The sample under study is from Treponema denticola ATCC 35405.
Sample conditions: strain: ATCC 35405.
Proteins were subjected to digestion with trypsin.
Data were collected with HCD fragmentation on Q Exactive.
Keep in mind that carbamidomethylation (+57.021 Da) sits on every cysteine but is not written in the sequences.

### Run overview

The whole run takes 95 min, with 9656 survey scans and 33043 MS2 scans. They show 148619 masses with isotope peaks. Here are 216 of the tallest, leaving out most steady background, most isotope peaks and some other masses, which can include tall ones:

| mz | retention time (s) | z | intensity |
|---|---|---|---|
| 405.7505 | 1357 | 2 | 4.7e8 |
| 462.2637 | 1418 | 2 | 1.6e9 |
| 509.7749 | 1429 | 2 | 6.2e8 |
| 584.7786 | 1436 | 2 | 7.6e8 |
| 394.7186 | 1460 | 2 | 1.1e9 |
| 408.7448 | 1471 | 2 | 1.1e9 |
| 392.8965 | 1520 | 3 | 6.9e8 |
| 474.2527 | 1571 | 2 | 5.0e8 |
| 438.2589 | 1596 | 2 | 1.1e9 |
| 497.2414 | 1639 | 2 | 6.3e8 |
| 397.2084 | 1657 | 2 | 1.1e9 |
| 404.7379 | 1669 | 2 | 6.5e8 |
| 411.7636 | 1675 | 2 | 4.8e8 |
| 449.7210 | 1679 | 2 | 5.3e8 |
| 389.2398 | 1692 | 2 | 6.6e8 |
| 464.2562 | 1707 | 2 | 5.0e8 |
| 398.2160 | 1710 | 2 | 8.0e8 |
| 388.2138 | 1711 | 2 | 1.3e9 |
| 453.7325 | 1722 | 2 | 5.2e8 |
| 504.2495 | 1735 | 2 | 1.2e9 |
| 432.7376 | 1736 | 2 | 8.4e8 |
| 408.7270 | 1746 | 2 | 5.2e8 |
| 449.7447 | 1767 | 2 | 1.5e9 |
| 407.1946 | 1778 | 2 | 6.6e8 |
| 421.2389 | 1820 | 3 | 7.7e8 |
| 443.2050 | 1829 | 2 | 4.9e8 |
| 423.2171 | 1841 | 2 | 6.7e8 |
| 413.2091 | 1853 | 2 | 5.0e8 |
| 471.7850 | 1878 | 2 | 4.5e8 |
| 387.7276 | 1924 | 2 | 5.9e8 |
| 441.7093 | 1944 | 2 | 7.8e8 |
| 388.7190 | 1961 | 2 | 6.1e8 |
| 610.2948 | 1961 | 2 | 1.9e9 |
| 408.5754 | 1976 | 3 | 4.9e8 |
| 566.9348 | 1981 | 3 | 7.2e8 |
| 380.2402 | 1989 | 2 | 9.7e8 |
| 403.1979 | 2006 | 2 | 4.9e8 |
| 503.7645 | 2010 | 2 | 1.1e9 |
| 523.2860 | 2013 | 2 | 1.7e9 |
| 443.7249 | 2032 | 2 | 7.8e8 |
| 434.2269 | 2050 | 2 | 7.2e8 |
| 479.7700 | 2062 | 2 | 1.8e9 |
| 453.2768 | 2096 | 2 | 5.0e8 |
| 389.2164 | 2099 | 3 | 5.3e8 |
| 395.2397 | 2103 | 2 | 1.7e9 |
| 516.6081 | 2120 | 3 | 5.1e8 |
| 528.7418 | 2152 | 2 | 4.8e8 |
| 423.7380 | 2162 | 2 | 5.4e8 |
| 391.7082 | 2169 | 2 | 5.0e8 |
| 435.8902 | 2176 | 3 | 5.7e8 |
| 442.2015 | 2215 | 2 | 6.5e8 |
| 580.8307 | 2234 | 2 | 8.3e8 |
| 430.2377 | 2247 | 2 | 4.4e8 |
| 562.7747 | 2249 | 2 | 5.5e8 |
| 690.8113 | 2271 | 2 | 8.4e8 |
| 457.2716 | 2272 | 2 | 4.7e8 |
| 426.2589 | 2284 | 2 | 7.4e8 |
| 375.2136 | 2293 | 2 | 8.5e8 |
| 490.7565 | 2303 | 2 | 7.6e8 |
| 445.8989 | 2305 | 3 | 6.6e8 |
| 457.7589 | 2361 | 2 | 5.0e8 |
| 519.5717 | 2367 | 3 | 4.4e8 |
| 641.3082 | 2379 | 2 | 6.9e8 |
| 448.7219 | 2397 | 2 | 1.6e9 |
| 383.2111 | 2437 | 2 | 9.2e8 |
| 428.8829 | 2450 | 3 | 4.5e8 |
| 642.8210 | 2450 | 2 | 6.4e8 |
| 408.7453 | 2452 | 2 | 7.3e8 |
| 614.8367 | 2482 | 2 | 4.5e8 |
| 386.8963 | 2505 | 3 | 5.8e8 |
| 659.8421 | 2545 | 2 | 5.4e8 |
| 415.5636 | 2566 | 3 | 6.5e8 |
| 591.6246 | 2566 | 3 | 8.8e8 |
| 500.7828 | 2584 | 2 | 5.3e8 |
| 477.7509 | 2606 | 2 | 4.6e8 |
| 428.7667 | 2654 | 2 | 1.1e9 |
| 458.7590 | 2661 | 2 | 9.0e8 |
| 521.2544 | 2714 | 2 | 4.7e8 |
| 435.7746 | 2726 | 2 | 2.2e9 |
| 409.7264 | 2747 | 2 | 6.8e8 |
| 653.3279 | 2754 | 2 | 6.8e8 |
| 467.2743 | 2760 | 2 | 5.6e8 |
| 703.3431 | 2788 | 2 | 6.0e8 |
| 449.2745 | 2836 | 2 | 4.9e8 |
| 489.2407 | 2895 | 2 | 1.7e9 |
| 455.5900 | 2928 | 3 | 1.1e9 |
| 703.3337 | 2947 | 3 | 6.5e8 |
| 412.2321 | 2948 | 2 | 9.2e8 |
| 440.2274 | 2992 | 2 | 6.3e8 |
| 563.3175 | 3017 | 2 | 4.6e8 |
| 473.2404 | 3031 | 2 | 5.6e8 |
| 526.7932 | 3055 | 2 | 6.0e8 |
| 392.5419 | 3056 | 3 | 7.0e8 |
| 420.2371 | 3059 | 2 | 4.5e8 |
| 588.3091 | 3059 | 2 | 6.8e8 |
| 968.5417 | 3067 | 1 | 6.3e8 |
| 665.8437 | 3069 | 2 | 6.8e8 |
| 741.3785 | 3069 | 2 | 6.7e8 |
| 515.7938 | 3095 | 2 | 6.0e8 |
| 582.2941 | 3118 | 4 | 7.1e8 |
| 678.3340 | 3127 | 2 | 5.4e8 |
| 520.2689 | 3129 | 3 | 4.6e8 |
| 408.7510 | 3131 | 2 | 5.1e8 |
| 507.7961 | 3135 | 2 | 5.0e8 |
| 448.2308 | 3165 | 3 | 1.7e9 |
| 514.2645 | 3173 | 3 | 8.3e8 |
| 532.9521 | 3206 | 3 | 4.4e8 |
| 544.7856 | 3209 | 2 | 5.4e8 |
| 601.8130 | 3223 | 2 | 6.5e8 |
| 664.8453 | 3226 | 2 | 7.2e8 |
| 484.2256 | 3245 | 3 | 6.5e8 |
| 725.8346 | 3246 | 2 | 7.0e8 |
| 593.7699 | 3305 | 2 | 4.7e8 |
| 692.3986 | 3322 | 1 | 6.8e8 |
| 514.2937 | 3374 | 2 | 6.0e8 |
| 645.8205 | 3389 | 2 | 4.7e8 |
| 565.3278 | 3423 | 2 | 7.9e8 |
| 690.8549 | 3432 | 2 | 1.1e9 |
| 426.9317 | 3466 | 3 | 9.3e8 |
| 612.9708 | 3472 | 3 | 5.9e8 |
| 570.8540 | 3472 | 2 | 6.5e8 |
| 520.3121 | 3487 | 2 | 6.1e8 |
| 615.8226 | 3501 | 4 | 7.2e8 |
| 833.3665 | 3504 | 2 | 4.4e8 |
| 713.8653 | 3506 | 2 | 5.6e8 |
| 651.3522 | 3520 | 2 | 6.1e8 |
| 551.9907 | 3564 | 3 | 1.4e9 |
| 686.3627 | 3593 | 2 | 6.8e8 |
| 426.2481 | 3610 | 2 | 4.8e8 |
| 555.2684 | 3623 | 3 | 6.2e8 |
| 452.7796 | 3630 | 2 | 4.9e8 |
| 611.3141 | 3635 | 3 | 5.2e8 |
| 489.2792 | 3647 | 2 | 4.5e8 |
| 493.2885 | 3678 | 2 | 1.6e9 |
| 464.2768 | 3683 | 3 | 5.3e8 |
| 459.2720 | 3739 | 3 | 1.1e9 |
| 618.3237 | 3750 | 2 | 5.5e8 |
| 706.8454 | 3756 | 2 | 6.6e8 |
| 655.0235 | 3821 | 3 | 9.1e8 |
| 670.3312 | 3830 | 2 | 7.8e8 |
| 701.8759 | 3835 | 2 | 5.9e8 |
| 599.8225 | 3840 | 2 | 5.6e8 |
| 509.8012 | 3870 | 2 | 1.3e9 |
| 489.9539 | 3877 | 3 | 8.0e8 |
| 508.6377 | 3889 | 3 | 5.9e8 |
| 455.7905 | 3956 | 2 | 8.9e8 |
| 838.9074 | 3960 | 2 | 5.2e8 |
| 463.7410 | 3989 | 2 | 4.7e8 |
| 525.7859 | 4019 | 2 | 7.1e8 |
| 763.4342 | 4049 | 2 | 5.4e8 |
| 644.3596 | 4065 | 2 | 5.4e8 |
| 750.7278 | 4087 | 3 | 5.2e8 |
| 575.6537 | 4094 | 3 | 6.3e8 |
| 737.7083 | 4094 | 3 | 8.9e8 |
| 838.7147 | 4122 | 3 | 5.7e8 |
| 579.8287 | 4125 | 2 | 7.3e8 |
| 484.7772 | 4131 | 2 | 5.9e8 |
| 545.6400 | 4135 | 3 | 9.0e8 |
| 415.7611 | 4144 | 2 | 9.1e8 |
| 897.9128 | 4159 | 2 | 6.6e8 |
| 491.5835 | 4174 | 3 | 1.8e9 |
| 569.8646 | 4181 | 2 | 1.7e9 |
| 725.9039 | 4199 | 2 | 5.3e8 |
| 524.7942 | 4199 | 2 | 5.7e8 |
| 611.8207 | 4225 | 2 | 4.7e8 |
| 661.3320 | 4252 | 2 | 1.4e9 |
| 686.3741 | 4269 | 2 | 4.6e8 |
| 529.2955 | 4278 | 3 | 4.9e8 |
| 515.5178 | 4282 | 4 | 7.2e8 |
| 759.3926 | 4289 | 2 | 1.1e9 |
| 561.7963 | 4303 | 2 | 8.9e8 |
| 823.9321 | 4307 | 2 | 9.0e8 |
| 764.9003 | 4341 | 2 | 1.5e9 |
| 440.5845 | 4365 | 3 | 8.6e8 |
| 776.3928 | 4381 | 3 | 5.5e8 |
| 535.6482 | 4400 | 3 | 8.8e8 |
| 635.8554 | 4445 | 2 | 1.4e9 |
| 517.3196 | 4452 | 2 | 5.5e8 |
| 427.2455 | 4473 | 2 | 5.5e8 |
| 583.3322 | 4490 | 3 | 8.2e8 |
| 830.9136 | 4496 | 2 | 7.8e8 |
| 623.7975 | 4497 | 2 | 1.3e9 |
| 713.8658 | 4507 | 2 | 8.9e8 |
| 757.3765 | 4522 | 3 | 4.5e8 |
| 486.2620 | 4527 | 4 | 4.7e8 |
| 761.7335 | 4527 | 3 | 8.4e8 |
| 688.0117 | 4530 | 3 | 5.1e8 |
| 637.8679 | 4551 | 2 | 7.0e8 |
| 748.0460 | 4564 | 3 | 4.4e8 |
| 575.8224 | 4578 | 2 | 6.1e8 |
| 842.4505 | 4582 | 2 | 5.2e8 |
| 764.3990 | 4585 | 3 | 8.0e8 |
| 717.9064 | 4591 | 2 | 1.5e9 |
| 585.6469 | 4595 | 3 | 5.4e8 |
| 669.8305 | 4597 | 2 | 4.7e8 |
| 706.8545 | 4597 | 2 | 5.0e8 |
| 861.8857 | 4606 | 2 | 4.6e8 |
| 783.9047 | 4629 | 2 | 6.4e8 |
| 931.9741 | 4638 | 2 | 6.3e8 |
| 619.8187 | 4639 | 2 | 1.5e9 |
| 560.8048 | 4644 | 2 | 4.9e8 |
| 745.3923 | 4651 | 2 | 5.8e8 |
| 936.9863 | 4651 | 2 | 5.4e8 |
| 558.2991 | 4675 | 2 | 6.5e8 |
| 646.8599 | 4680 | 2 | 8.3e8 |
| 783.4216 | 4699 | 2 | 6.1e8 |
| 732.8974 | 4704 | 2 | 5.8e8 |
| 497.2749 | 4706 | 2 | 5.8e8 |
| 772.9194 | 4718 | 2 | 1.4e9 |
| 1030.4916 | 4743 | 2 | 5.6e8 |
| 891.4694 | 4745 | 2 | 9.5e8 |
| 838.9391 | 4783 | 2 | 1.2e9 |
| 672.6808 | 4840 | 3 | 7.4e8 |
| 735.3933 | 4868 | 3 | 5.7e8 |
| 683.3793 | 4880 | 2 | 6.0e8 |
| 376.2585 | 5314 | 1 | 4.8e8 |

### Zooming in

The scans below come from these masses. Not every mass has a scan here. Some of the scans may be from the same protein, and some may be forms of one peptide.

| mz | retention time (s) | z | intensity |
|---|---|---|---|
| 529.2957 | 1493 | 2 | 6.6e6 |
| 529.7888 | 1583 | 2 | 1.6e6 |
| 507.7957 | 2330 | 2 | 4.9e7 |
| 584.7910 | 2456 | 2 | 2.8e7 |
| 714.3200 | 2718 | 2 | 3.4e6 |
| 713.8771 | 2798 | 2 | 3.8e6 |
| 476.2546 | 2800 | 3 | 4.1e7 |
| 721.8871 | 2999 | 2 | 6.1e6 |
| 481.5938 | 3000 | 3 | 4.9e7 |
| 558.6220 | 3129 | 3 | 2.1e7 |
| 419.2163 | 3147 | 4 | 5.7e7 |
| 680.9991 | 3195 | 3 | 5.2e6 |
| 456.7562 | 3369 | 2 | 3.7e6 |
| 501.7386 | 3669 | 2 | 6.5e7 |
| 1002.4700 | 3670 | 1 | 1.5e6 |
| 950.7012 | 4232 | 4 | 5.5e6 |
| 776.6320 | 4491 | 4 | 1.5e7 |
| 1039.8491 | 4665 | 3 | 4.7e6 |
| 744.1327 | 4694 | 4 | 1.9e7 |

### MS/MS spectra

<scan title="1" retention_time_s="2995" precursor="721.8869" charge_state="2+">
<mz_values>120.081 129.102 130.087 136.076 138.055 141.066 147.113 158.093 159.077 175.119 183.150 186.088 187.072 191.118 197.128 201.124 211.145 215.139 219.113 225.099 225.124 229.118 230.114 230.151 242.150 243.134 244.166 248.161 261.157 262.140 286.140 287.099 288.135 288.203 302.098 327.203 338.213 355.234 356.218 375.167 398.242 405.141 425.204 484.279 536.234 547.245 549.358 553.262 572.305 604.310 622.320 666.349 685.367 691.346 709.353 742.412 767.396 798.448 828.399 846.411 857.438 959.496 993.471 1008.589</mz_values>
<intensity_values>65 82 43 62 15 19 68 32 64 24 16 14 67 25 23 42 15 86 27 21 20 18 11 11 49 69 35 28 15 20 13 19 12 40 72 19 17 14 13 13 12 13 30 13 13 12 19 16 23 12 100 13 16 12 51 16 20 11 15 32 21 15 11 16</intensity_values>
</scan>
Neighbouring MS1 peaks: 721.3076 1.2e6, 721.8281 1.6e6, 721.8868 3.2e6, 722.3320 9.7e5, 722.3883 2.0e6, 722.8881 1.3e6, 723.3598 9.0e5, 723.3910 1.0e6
Assignment: ELLQIHSPGGYTK (almost certain, 99%)
Assignments: 147.113: y1, 248.161: y2, 622.320: y6, 709.353: y7, 846.411: y8, 959.496: y9, 243.134: b2, 356.218: b3, 484.279: b4, 129.102: y1-H2O, 130.087: y1-NH3, 230.151: y2-H2O, 604.310: y6-H2O, 691.346: y7-H2O, 828.399: y8-H2O, 225.124: b2-H2O, 215.139: a2, 355.234: int(LLQ), 375.167: int(PGGY), 136.076: Y immonium

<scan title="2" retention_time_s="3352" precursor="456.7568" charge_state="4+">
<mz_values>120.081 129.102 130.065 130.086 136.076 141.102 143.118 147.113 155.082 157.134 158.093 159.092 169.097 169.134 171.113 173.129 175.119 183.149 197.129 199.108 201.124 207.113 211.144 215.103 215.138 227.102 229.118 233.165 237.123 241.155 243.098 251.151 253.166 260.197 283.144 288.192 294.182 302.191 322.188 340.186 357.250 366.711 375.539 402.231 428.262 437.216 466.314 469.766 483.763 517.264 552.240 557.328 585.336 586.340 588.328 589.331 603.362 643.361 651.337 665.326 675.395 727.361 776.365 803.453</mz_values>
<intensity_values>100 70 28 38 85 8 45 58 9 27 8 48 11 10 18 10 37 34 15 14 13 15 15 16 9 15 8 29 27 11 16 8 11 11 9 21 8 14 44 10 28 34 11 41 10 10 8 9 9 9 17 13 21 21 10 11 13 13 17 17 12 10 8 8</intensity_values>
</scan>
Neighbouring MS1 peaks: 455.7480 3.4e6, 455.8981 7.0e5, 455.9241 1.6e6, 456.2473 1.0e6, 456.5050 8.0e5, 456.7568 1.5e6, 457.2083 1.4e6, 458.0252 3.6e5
Assignment: LRPVHEAYWNVTPIK picked at isotope +1 (almost certain, 99%)
Assignments: 147.113: y1, 260.197: y2, 357.250: y3, 466.314: b4, 302.191: b5++, 366.711: b6++, 803.453: b7, 402.231: b7++, 483.763: b8++, 129.102: y1-H2O, 130.086: y1-NH3, 253.166: b2-NH3, 175.119: b3-H2O++, 437.216: int(VHEA), 136.076: Y immonium, 159.092: W immonium

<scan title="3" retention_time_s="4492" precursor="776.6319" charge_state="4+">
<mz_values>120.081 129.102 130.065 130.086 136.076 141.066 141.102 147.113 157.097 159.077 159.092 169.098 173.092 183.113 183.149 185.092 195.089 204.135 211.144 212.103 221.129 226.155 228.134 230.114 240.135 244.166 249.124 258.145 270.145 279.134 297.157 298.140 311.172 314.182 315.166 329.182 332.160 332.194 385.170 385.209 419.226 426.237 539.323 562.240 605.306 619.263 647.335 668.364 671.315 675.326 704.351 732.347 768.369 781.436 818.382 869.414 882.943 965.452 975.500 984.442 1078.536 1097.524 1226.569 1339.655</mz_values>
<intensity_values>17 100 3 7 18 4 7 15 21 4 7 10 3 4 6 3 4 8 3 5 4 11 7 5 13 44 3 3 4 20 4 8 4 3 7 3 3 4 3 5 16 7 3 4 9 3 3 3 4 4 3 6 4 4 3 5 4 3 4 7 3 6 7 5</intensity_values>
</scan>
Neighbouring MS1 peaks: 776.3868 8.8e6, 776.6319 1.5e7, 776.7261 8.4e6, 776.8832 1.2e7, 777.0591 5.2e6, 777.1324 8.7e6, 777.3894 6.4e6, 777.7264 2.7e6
Assignment: GEKPAYTTHFFISNYEEIGHGFYGIPK picked at isotope +1 (about even, 60%)
Assignments: 147.113: y1, 244.166: y2, 975.500: y9, 315.166: b3, 129.102: y1-H2O, 130.086: y1-NH3, 226.155: y2-H2O, 297.157: b3-H2O, 298.140: b3-NH3, 159.077: a2, 332.160: int(PAY), 426.237: int(EKPA), 671.315: int(PAYTTH), 120.081: F immonium, 136.076: Y immonium

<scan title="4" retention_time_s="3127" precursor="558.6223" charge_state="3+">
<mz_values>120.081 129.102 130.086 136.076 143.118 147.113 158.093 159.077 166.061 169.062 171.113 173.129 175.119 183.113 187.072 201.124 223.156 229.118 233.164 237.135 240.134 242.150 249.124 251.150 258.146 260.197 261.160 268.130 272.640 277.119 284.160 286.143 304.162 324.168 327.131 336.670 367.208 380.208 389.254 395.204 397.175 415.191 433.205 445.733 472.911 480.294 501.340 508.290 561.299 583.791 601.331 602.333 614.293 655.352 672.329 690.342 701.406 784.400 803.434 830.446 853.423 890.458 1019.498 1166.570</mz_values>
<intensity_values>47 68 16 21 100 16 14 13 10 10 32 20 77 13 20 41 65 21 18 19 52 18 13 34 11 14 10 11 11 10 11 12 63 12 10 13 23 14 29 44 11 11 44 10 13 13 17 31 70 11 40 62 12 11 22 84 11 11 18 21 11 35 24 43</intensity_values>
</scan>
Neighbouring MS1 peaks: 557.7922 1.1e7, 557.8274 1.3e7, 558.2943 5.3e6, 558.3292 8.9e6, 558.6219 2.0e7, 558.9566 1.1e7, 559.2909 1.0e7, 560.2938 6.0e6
Assignment: ASVHIFESIEKEER (almost certain, 99%)
Assignments: 175.119: y1, 304.162: y2, 433.205: y3, 561.299: y4, 690.342: y5, 803.434: y6, 890.458: y7, 445.733: y7++, 1019.498: y8, 1166.570: y9, 583.791: y9++, 472.911: y11+++, 159.077: b2, 258.146: b3, 395.204: b4, 508.290: b5, 655.352: b6, 784.400: b7, 158.093: y1-NH3, 415.191: y3-H2O, 272.640: y4-NH3++, 672.329: y5-H2O, 336.670: y5-H2O++, 240.134: b3-H2O, 853.423: b8-H2O, 367.208: a4, 480.294: a5, 173.129: int(SI-CO), 183.113: int(SI-H2O), 201.124: int(SI), 223.156: int(HI-CO), 233.164: int(IF-CO), 237.135: int(VH), 249.124: int(FE-CO), 251.150: int(HI), 261.160: int(IF), 277.119: int(FE), 324.168: int(SVH), 120.081: F immonium

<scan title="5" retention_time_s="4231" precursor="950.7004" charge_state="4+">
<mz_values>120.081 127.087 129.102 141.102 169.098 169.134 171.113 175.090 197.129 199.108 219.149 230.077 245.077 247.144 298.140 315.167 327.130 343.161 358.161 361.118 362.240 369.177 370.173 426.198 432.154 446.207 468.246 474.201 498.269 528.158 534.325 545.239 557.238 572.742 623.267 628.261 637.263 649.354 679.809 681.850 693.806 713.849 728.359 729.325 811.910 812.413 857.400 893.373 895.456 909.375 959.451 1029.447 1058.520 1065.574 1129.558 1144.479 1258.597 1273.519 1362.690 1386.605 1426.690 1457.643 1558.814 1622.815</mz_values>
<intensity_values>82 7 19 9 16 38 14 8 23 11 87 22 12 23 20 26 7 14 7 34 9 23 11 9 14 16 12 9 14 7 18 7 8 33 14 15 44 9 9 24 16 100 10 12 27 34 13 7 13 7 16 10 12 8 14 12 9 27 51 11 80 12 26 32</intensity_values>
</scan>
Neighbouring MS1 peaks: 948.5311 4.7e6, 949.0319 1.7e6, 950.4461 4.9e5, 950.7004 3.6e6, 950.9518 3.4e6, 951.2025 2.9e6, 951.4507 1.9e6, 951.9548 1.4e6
Assignment: none found

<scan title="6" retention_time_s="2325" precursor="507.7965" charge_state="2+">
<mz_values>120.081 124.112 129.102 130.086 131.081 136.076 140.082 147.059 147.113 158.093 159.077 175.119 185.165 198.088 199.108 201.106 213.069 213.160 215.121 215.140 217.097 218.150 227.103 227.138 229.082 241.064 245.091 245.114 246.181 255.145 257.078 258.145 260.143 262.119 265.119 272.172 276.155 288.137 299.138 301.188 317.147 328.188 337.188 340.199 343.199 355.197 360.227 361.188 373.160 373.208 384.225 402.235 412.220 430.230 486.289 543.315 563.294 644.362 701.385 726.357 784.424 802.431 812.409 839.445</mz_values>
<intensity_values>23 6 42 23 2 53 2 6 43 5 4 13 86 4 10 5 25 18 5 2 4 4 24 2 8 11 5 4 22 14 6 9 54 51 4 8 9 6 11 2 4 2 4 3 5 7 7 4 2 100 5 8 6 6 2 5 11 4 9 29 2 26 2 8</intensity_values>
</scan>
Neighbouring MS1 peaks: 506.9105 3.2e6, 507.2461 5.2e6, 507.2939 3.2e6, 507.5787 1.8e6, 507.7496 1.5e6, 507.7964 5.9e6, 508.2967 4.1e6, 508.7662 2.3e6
Assignment: VITGTGLPEK (almost certain, 99%)
Assignments: 147.113: y1, 276.155: y2, 373.208: y3, 486.289: y4, 543.315: y5, 644.362: y6, 701.385: y7, 802.431: y8, 213.160: b2, 129.102: y1-H2O, 130.086: y1-NH3, 258.145: y2-H2O, 355.197: y3-H2O, 784.424: y8-H2O, 185.165: a2, 317.147: int(TGTG)

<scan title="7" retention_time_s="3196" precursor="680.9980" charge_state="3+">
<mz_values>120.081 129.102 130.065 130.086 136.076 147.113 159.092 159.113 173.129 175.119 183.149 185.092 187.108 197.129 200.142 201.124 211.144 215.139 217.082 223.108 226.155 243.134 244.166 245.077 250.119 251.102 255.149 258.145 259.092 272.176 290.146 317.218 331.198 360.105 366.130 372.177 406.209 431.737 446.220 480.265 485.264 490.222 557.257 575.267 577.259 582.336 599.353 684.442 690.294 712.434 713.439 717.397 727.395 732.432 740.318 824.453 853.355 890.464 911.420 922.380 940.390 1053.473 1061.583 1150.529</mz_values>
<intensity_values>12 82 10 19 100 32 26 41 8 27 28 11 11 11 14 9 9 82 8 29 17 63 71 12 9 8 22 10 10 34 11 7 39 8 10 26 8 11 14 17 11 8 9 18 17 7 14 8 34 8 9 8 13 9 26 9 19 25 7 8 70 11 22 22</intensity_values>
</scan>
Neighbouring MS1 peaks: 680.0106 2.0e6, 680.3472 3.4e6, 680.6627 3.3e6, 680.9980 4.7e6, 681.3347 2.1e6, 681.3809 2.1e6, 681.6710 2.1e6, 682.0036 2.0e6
Assignment: LEEIKNYPISYDEDSPK picked at isotope +1 (almost certain, 99%)
Assignments: 147.113: y1, 244.166: y2, 331.198: y3, 446.220: y4, 575.267: y5, 690.294: y6, 853.355: y7, 940.390: y8, 1053.473: y9, 1150.529: y10, 243.134: b2, 372.177: b3, 485.264: b4, 727.395: b6, 890.464: b7, 129.102: y1-H2O, 130.086: y1-NH3, 226.155: y2-H2O, 557.257: y5-H2O, 922.380: y8-H2O, 215.139: a2, 173.129: int(IS-CO), 183.149: int(PI-CO), 185.092: int(SP), 201.124: int(IS), 211.144: int(PI), 217.082: int(DE-CO), 223.108: int(SY-CO), 245.077: int(DE), 251.102: int(SY), 259.092: int(EE), 360.105: int(DED), 366.130: int(SYD), 406.209: int(KNY), 136.076: Y immonium

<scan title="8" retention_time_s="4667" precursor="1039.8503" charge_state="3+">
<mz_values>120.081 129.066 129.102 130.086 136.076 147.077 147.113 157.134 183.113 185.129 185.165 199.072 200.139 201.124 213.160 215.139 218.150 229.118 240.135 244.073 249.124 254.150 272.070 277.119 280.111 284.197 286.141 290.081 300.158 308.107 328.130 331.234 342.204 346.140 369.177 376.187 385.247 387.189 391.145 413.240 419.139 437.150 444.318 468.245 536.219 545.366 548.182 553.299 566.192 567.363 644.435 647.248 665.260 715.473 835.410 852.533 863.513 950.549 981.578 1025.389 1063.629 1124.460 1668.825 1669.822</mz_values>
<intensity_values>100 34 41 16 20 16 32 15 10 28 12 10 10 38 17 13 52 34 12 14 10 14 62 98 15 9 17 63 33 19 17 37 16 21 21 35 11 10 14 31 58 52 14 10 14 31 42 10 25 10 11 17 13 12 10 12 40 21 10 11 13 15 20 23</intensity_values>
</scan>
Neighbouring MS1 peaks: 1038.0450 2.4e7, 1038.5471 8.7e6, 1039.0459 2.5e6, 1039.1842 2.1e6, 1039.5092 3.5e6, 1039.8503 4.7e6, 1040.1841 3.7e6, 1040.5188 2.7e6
Assignment: ECFEVLALDIGTVGGEQNSDEHAVTIIAK picked at isotope +2 (highly likely, 95%)
Assignments: 147.113: y1, 218.150: y2, 331.234: y3, 444.318: y4, 545.366: y5, 644.435: y6, 715.473: y7, 852.533: y8, 981.578: y9, 1668.825: y16, 290.081: b2, 437.150: b3, 566.192: b4, 665.260: b5, 129.102: y1-H2O, 130.086: y1-NH3, 200.139: y2-H2O, 201.124: y2-NH3, 272.070: b2-H2O, 419.139: b3-H2O, 548.182: b4-H2O, 647.248: b5-H2O, 157.134: int(LA-CO), 185.129: int(LA), 185.165: int(VL-CO), 213.160: int(VL), 215.139: int(TI), 229.118: int(EV), 249.124: int(FE-CO), 277.119: int(FE), 280.111: int(CF-CO), 284.197: int(VLA), 286.141: int(DIG), 300.158: int(ALD), 308.107: int(CF), 342.204: int(EVL), 376.187: int(FEV), 385.247: int(AVTI), 387.189: int(DIGT), 413.240: int(EVLA), 536.219: int(CFEV), 120.081: F immonium, 1669.822: y16 iso1

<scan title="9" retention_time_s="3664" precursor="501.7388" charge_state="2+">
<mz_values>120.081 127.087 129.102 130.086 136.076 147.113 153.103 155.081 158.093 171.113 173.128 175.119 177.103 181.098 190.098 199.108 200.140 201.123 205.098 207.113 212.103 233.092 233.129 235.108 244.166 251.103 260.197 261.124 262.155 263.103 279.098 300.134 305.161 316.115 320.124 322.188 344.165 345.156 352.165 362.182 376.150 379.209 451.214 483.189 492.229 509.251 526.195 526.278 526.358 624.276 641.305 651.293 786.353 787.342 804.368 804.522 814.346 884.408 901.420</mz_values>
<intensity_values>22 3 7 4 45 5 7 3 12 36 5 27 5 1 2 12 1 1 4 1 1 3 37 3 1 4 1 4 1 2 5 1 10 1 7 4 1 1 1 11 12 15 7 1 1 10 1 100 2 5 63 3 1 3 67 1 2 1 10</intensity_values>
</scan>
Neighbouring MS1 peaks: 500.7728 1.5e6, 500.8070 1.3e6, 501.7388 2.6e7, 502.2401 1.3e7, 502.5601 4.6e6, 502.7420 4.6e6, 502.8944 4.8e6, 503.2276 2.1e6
Assignment: TPYDFGFR (almost certain, 99%)
Assignments: 175.119: y1, 322.188: y2, 379.209: y3, 526.278: y4, 641.305: y5, 804.368: y6, 901.420: y7, 451.214: y7++, 199.108: b2, 158.093: y1-NH3, 305.161: y2-NH3, 362.182: y3-NH3, 509.251: y4-NH3, 786.353: y6-H2O, 787.342: y6-NH3, 181.098: b2-H2O, 171.113: a2, 177.103: int(FG-CO), 205.098: int(FG), 233.129: int(PY-CO), 235.108: int(DF-CO), 251.103: int(YD-CO), 261.124: int(PY), 263.103: int(DF), 279.098: int(YD), 320.124: int(DFG), 352.165: int(FGF), 376.150: int(PYD), 483.189: int(YDFG), 120.081: F immonium, 136.076: Y immonium

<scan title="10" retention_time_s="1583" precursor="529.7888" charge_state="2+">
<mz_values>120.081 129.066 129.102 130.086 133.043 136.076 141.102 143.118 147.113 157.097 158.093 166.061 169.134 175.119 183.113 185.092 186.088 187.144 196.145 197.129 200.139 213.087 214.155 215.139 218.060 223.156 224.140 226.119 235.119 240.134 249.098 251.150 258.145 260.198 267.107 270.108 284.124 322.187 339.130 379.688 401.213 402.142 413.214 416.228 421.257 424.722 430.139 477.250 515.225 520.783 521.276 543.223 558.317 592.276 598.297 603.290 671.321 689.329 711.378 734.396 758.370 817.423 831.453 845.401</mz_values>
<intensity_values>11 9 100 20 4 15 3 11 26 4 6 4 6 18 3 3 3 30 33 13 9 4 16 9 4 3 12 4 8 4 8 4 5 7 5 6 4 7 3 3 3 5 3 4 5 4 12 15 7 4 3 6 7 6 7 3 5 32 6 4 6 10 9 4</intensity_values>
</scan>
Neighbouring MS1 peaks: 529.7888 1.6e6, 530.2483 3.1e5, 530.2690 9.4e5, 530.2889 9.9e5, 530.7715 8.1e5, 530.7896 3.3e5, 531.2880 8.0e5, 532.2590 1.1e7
Assignment: QIKPN[Deamidated]GCLK (almost certain, 99%)
Assignments: 147.113: y1, 260.198: y2, 477.250: y4, 592.276: y5, 689.329: y6, 817.423: y7, 129.102: y1-H2O, 130.086: y1-NH3, 224.140: b2-H2O, 214.155: a2, 520.783: parent-H2O++, 521.276: parent-NH3++, 270.108: int(PN[Deamidated]G), 430.139: int(PN[Deamidated]GC), 543.223: int(PN[Deamidated]GCL), 133.043: C(cam) immonium

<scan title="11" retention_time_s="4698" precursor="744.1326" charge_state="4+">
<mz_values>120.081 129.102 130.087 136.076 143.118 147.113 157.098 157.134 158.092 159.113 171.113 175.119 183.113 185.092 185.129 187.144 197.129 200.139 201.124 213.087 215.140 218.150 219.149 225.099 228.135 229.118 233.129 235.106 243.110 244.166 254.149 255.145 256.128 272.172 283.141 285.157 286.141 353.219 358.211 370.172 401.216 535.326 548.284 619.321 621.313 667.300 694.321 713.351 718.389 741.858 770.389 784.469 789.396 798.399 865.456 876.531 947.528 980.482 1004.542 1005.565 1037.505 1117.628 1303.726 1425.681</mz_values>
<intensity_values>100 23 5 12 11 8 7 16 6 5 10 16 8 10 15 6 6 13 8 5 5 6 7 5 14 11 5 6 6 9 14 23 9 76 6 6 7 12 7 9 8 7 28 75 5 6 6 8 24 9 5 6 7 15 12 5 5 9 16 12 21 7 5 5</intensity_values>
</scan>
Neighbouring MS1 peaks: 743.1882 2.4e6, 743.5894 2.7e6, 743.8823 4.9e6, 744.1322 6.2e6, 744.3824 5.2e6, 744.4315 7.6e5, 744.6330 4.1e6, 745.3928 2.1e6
Assignment: LDAETHSKEETLALGINIGDFVAFEPR picked at isotope +1 (almost certain, 98%)
Assignments: 175.119: y1, 272.172: y2, 401.216: y3, 548.284: y4, 619.321: y5, 718.389: y6, 865.456: y7, 980.482: y8, 1037.505: y9, 229.118: b2, 667.300: b6, 1425.681: b13, 713.351: b13++, 798.399: b15++, 158.092: y1-NH3, 255.145: y2-NH3, 789.396: b15-H2O++, 201.124: a2, 143.118: int(LG-CO), 157.134: int(LA-CO), 171.113: int(LG), 185.129: int(LA), 187.144: int(TL-CO), 197.129: int(TL-H2O), 200.139: int(IN-CO), 215.140: int(TL), 225.099: int(HS), 228.135: int(IN), 285.157: int(GIN), 286.141: int(IGD), 120.081: F immonium

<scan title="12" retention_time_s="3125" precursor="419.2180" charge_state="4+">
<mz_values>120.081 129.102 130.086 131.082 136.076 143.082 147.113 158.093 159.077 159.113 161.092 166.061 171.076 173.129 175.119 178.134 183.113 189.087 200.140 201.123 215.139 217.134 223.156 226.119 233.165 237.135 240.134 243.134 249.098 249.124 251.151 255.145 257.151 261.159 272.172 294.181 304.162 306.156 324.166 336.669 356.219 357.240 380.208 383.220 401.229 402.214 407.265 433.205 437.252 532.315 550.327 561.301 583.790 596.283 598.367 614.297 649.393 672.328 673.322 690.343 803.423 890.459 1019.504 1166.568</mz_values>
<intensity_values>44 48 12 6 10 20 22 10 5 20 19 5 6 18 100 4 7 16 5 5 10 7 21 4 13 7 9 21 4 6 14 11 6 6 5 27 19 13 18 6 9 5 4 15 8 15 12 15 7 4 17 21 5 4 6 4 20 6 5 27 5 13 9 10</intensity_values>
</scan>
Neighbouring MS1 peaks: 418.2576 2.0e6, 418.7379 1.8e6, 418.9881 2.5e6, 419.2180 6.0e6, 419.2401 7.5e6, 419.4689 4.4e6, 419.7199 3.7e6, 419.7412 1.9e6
Same neutral mass as scan 4, at another charge and at about the same time. Recurring here: scan 4's y3, y4, y5, y6, y7, y8, y9 and y9++.
Assignment: ASVHIFESIEKEER (almost certain, 99%)
Assignments: 175.119: y1, 304.162: y2, 433.205: y3, 561.301: y4, 690.343: y5, 803.423: y6, 402.214: y6++, 890.459: y7, 1019.504: y8, 1166.568: y9, 583.790: y9++, 159.077: b2, 158.093: y1-NH3, 672.328: y5-H2O, 673.322: y5-NH3, 336.669: y5-H2O++, 240.134: b3-H2O, 131.082: a2, 306.156: int(SVH-H2O), 324.166: int(SVH), 437.252: int(SVHI), 120.081: F immonium

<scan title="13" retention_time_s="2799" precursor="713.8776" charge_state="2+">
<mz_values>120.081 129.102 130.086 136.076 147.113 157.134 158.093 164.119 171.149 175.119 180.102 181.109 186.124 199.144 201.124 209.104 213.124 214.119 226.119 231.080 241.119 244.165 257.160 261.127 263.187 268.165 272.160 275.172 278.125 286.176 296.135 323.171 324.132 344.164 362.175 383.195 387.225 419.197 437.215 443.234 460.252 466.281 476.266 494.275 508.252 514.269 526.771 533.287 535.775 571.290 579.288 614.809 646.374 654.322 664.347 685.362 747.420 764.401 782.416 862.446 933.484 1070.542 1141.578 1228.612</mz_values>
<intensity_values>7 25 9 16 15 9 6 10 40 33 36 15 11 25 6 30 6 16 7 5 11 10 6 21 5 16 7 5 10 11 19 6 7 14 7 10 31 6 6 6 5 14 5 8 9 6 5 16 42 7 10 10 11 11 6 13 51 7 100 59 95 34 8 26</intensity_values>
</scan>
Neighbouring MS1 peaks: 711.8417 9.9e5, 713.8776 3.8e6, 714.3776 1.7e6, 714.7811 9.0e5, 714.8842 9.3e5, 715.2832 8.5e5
Assignment: VVSAHADTLGAMVR (almost certain, 99%)
Assignments: 175.119: y1, 476.266: y4, 533.287: y5, 646.374: y6, 747.420: y7, 862.446: y8, 933.484: y9, 1070.542: y10, 535.775: y10++, 1141.578: y11, 571.290: y11++, 1228.612: y12, 614.809: y12++, 664.347: y13++, 199.144: b2, 286.176: b3, 494.275: b5, 158.093: y1-NH3, 257.160: y2-NH3, 526.771: y10-H2O++, 268.165: b3-H2O, 171.149: a2, 466.281: a5, 181.109: int(AH-CO), 209.104: int(AH), 272.160: int(TLG), 278.125: int(SAH-H2O), 296.135: int(SAH), 324.132: int(HAD)
Probable second peptide in the scan: LM[Oxidation]TVAIPPQNAAGK (2+), giving 147.113: y1, 261.127: b2, 275.172: y3, 362.175: b3, 460.252: y5, 685.362: y7, 782.416: y8

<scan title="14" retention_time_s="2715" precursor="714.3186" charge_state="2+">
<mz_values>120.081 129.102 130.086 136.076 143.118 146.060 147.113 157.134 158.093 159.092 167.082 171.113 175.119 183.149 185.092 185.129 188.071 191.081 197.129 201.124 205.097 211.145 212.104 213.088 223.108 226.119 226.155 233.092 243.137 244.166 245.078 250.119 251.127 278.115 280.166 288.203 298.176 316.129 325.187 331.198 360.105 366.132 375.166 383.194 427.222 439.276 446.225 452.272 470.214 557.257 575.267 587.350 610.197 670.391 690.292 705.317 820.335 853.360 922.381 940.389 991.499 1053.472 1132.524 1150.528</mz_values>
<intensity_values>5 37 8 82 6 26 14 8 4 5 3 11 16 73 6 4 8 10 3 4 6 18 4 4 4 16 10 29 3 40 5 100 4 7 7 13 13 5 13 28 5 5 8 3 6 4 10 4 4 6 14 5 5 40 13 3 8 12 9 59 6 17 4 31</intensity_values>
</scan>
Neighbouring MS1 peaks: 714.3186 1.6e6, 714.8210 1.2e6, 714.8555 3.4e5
Assignment: NYPISYDEDSPK (almost certain, 99%)
Assignments: 147.113: y1, 244.166: y2, 331.198: y3, 446.225: y4, 575.267: y5, 690.292: y6, 940.389: y8, 1053.472: y9, 1150.528: y10, 278.115: b2, 375.166: b3, 129.102: y1-H2O, 130.086: y1-NH3, 226.155: y2-H2O, 557.257: y5-H2O, 922.381: y8-H2O, 1132.524: y10-H2O, 250.119: a2, 705.317: parent-H2O++, 167.082: int(SP-H2O), 183.149: int(PI-CO), 185.092: int(SP), 201.124: int(IS), 211.145: int(PI), 245.078: int(DE), 280.166: int(PIS-H2O), 298.176: int(PIS), 360.105: int(DED), 366.132: int(SYD), 136.076: Y immonium

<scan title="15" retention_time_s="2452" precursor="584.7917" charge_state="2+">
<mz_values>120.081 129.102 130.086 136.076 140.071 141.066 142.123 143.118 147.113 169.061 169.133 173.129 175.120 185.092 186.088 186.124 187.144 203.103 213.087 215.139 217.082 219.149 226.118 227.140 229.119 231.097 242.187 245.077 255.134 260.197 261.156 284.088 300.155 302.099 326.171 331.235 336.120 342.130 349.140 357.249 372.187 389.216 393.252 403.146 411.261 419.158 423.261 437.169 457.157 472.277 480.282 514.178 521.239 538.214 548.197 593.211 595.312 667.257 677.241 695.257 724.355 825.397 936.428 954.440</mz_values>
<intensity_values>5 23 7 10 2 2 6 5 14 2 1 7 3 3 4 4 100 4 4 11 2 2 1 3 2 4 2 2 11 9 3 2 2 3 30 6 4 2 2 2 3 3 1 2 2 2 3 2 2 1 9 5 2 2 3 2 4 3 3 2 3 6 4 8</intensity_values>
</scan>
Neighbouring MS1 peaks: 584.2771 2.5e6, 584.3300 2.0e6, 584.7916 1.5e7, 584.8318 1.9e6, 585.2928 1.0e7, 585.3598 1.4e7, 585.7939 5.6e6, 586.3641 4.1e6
Assignment: TIETEDGYIK (almost certain, 99%)
Assignments: 147.113: y1, 260.197: y2, 423.261: y3, 480.282: y4, 595.312: y5, 724.355: y6, 825.397: y7, 954.440: y8, 215.139: b2, 129.102: y1-H2O, 130.086: y1-NH3, 242.187: y2-H2O, 936.428: y8-H2O, 326.171: b3-H2O, 187.144: a2, 203.103: int(ET-CO), 213.087: int(ET-H2O), 217.082: int(ED-CO), 231.097: int(ET), 245.077: int(ED), 284.088: int(EDG-H2O), 302.099: int(EDG), 336.120: int(DGY), 403.146: int(TEDG), 136.076: Y immonium

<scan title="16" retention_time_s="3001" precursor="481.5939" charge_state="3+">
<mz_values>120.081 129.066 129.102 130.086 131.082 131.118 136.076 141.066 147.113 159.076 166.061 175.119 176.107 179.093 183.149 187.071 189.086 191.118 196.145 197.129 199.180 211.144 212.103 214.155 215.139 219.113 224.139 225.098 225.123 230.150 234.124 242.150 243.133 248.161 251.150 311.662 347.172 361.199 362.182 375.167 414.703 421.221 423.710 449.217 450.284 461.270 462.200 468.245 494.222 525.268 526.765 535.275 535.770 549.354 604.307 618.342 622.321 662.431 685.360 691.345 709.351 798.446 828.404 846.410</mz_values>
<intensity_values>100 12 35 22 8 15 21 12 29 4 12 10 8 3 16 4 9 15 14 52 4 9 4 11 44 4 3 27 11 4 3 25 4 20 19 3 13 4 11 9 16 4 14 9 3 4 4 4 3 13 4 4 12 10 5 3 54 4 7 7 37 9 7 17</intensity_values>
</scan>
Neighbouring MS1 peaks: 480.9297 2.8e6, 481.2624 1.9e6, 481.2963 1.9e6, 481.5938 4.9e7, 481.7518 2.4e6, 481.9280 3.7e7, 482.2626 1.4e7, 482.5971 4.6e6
Same neutral mass as scan 1, at another charge and at about the same time. Recurring here: scan 1's b2, y1, y2, y6, y7 and y8.
Assignment: ELLQIHSPGGYTK (almost certain, 99%)
Assignments: 147.113: y1, 248.161: y2, 468.245: y4, 525.268: y5, 622.321: y6, 311.662: y6++, 709.351: y7, 846.410: y8, 423.710: y8++, 243.133: b2, 129.102: y1-H2O, 130.086: y1-NH3, 230.150: y2-H2O, 604.307: y6-H2O, 691.345: y7-H2O, 828.404: y8-H2O, 414.703: y8-H2O++, 535.275: y10-H2O++, 535.770: y10-NH3++, 225.123: b2-H2O, 215.139: a2, 212.103: int(PGG), 375.167: int(PGGY), 136.076: Y immonium

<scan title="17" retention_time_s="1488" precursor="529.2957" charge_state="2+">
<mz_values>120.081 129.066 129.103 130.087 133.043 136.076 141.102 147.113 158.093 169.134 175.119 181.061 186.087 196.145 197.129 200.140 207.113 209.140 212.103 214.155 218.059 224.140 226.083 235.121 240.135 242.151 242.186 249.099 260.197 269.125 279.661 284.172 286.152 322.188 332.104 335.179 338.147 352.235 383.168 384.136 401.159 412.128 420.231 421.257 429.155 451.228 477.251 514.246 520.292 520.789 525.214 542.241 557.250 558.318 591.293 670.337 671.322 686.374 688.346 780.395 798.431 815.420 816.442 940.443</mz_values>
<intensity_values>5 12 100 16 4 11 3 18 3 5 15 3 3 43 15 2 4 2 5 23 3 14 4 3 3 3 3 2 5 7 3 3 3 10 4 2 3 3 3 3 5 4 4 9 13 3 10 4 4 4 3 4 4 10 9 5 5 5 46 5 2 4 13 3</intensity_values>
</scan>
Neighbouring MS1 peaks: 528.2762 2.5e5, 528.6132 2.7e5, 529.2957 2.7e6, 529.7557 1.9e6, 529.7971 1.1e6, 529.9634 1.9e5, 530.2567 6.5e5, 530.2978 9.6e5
Compared with scan 10, this peptide measures about 0.99 Da lighter. The peaks in common include scan 10's y1, y2 and y4. Shifted by that mass: that scan's y5 to 591.293, y6 to 688.346, y7 to 816.442.
Assignment: QIKPNGCLK (almost certain, 99%)
Assignments: 147.113: y1, 260.197: y2, 420.231: y3, 477.251: y4, 591.293: y5, 688.346: y6, 816.442: y7, 242.151: b2, 129.103: y1-H2O, 130.087: y1-NH3, 242.186: y2-H2O, 671.322: y6-NH3, 224.140: b2-H2O, 352.235: b3-H2O, 214.155: a2, 520.292: parent-H2O++, 269.125: int(PNG), 332.104: int(NGC), 429.155: int(PNGC), 542.241: int(PNGCL), 133.043: C(cam) immonium

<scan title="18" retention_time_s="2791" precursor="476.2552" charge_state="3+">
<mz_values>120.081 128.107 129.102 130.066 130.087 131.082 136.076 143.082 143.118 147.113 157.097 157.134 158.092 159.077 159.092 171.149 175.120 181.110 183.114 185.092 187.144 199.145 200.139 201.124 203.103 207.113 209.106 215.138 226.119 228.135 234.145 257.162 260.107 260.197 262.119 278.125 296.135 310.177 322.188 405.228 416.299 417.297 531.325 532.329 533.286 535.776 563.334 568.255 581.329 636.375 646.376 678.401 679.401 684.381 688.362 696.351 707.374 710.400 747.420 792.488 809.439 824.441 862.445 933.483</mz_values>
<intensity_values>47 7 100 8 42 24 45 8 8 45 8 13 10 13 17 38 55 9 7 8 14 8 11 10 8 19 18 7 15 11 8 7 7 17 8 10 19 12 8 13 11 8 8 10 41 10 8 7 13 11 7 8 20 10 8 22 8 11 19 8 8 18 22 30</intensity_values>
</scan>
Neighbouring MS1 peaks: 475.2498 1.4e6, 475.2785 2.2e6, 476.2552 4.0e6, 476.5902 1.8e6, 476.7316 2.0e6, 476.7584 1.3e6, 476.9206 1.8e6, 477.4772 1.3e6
Same neutral mass as scan 13, at another charge and at about the same time. Shared peaks include that scan's b2, y1, y5, y6, y7, y8, y9 and y10++.
Assignment: VVSAHADTLGAMVR (almost certain, 99%)
Assignments: 175.120: y1, 405.228: y3, 533.286: y5, 646.376: y6, 747.420: y7, 862.445: y8, 933.483: y9, 535.776: y10++, 199.145: b2, 158.092: y1-NH3, 257.162: y2-NH3, 171.149: a2, 260.107: int(GAM), 278.125: int(SAH-H2O), 296.135: int(SAH)

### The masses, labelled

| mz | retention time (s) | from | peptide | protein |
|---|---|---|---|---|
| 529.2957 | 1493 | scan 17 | QIKPNGCLK | Uncharacterized protein (Q73RR8) |
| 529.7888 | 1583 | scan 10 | QIKPN[Deamidated]GCLK | Uncharacterized protein (Q73RR8) |
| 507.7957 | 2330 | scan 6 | VITGTGLPEK | Uncharacterized protein (Q73RR8) |
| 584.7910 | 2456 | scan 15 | TIETEDGYIK | Uncharacterized protein (Q73RR8) |
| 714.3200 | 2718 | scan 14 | NYPISYDEDSPK | Uncharacterized protein (Q73LQ6) |
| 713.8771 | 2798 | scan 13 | VVSAHADTLGAMVR | Uncharacterized protein (Q73RR8) |
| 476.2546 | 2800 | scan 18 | VVSAHADTLGAMVR | Uncharacterized protein (Q73RR8) |
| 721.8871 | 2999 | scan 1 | ELLQIHSPGGYTK | Uncharacterized protein (Q73RR8) |
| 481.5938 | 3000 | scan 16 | ELLQIHSPGGYTK | Uncharacterized protein (Q73RR8) |
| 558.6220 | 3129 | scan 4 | ASVHIFESIEKEER | Uncharacterized protein (Q73RR8) |
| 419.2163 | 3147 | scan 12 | ASVHIFESIEKEER | Uncharacterized protein (Q73RR8) |
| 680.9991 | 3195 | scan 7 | LEEIKNYPISYDEDSPK picked at isotope +1 | Uncharacterized protein (Q73LQ6) |
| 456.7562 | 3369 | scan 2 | LRPVHEAYWNVTPIK picked at isotope +1 | Uncharacterized protein (Q73LQ6) |
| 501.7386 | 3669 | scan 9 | TPYDFGFR | Uncharacterized protein (Q73RR8) |
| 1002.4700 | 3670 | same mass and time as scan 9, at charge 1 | TPYDFGFR | Uncharacterized protein (Q73RR8) |
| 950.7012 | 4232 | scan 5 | unlabelled | - |
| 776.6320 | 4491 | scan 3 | GEKPAYTTHFFISNYEEIGHGFYGIPK picked at isotope +1 (uncertain) | Uncharacterized protein (Q73RR8), if the peptide is right |
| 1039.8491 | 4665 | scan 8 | ECFEVLALDIGTVGGEQNSDEHAVTIIAK picked at isotope +2 | Uncharacterized protein (Q73RR8) |
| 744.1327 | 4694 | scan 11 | LDAETHSKEETLALGINIGDFVAFEPR picked at isotope +1 | Uncharacterized protein (Q73RR8) |

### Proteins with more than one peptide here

- Scans 1, 4, 6, 8, 9, 10, 11, 12, 13, 15, 16, 17 and 18: 9 peptides of Uncharacterized protein (TDE_0017, Q73RR8). These scans cover residues 12-24, 63-85, 111-134, 143-179, 230-258 and 262-269 of its 342 residues. Scan 3 may belong here too.
- Scans 2, 7 and 14: 3 peptides of Uncharacterized protein (TDE_1806, Q73LQ6). These scans cover residues 12-28 and 37-51 of its 90 residues.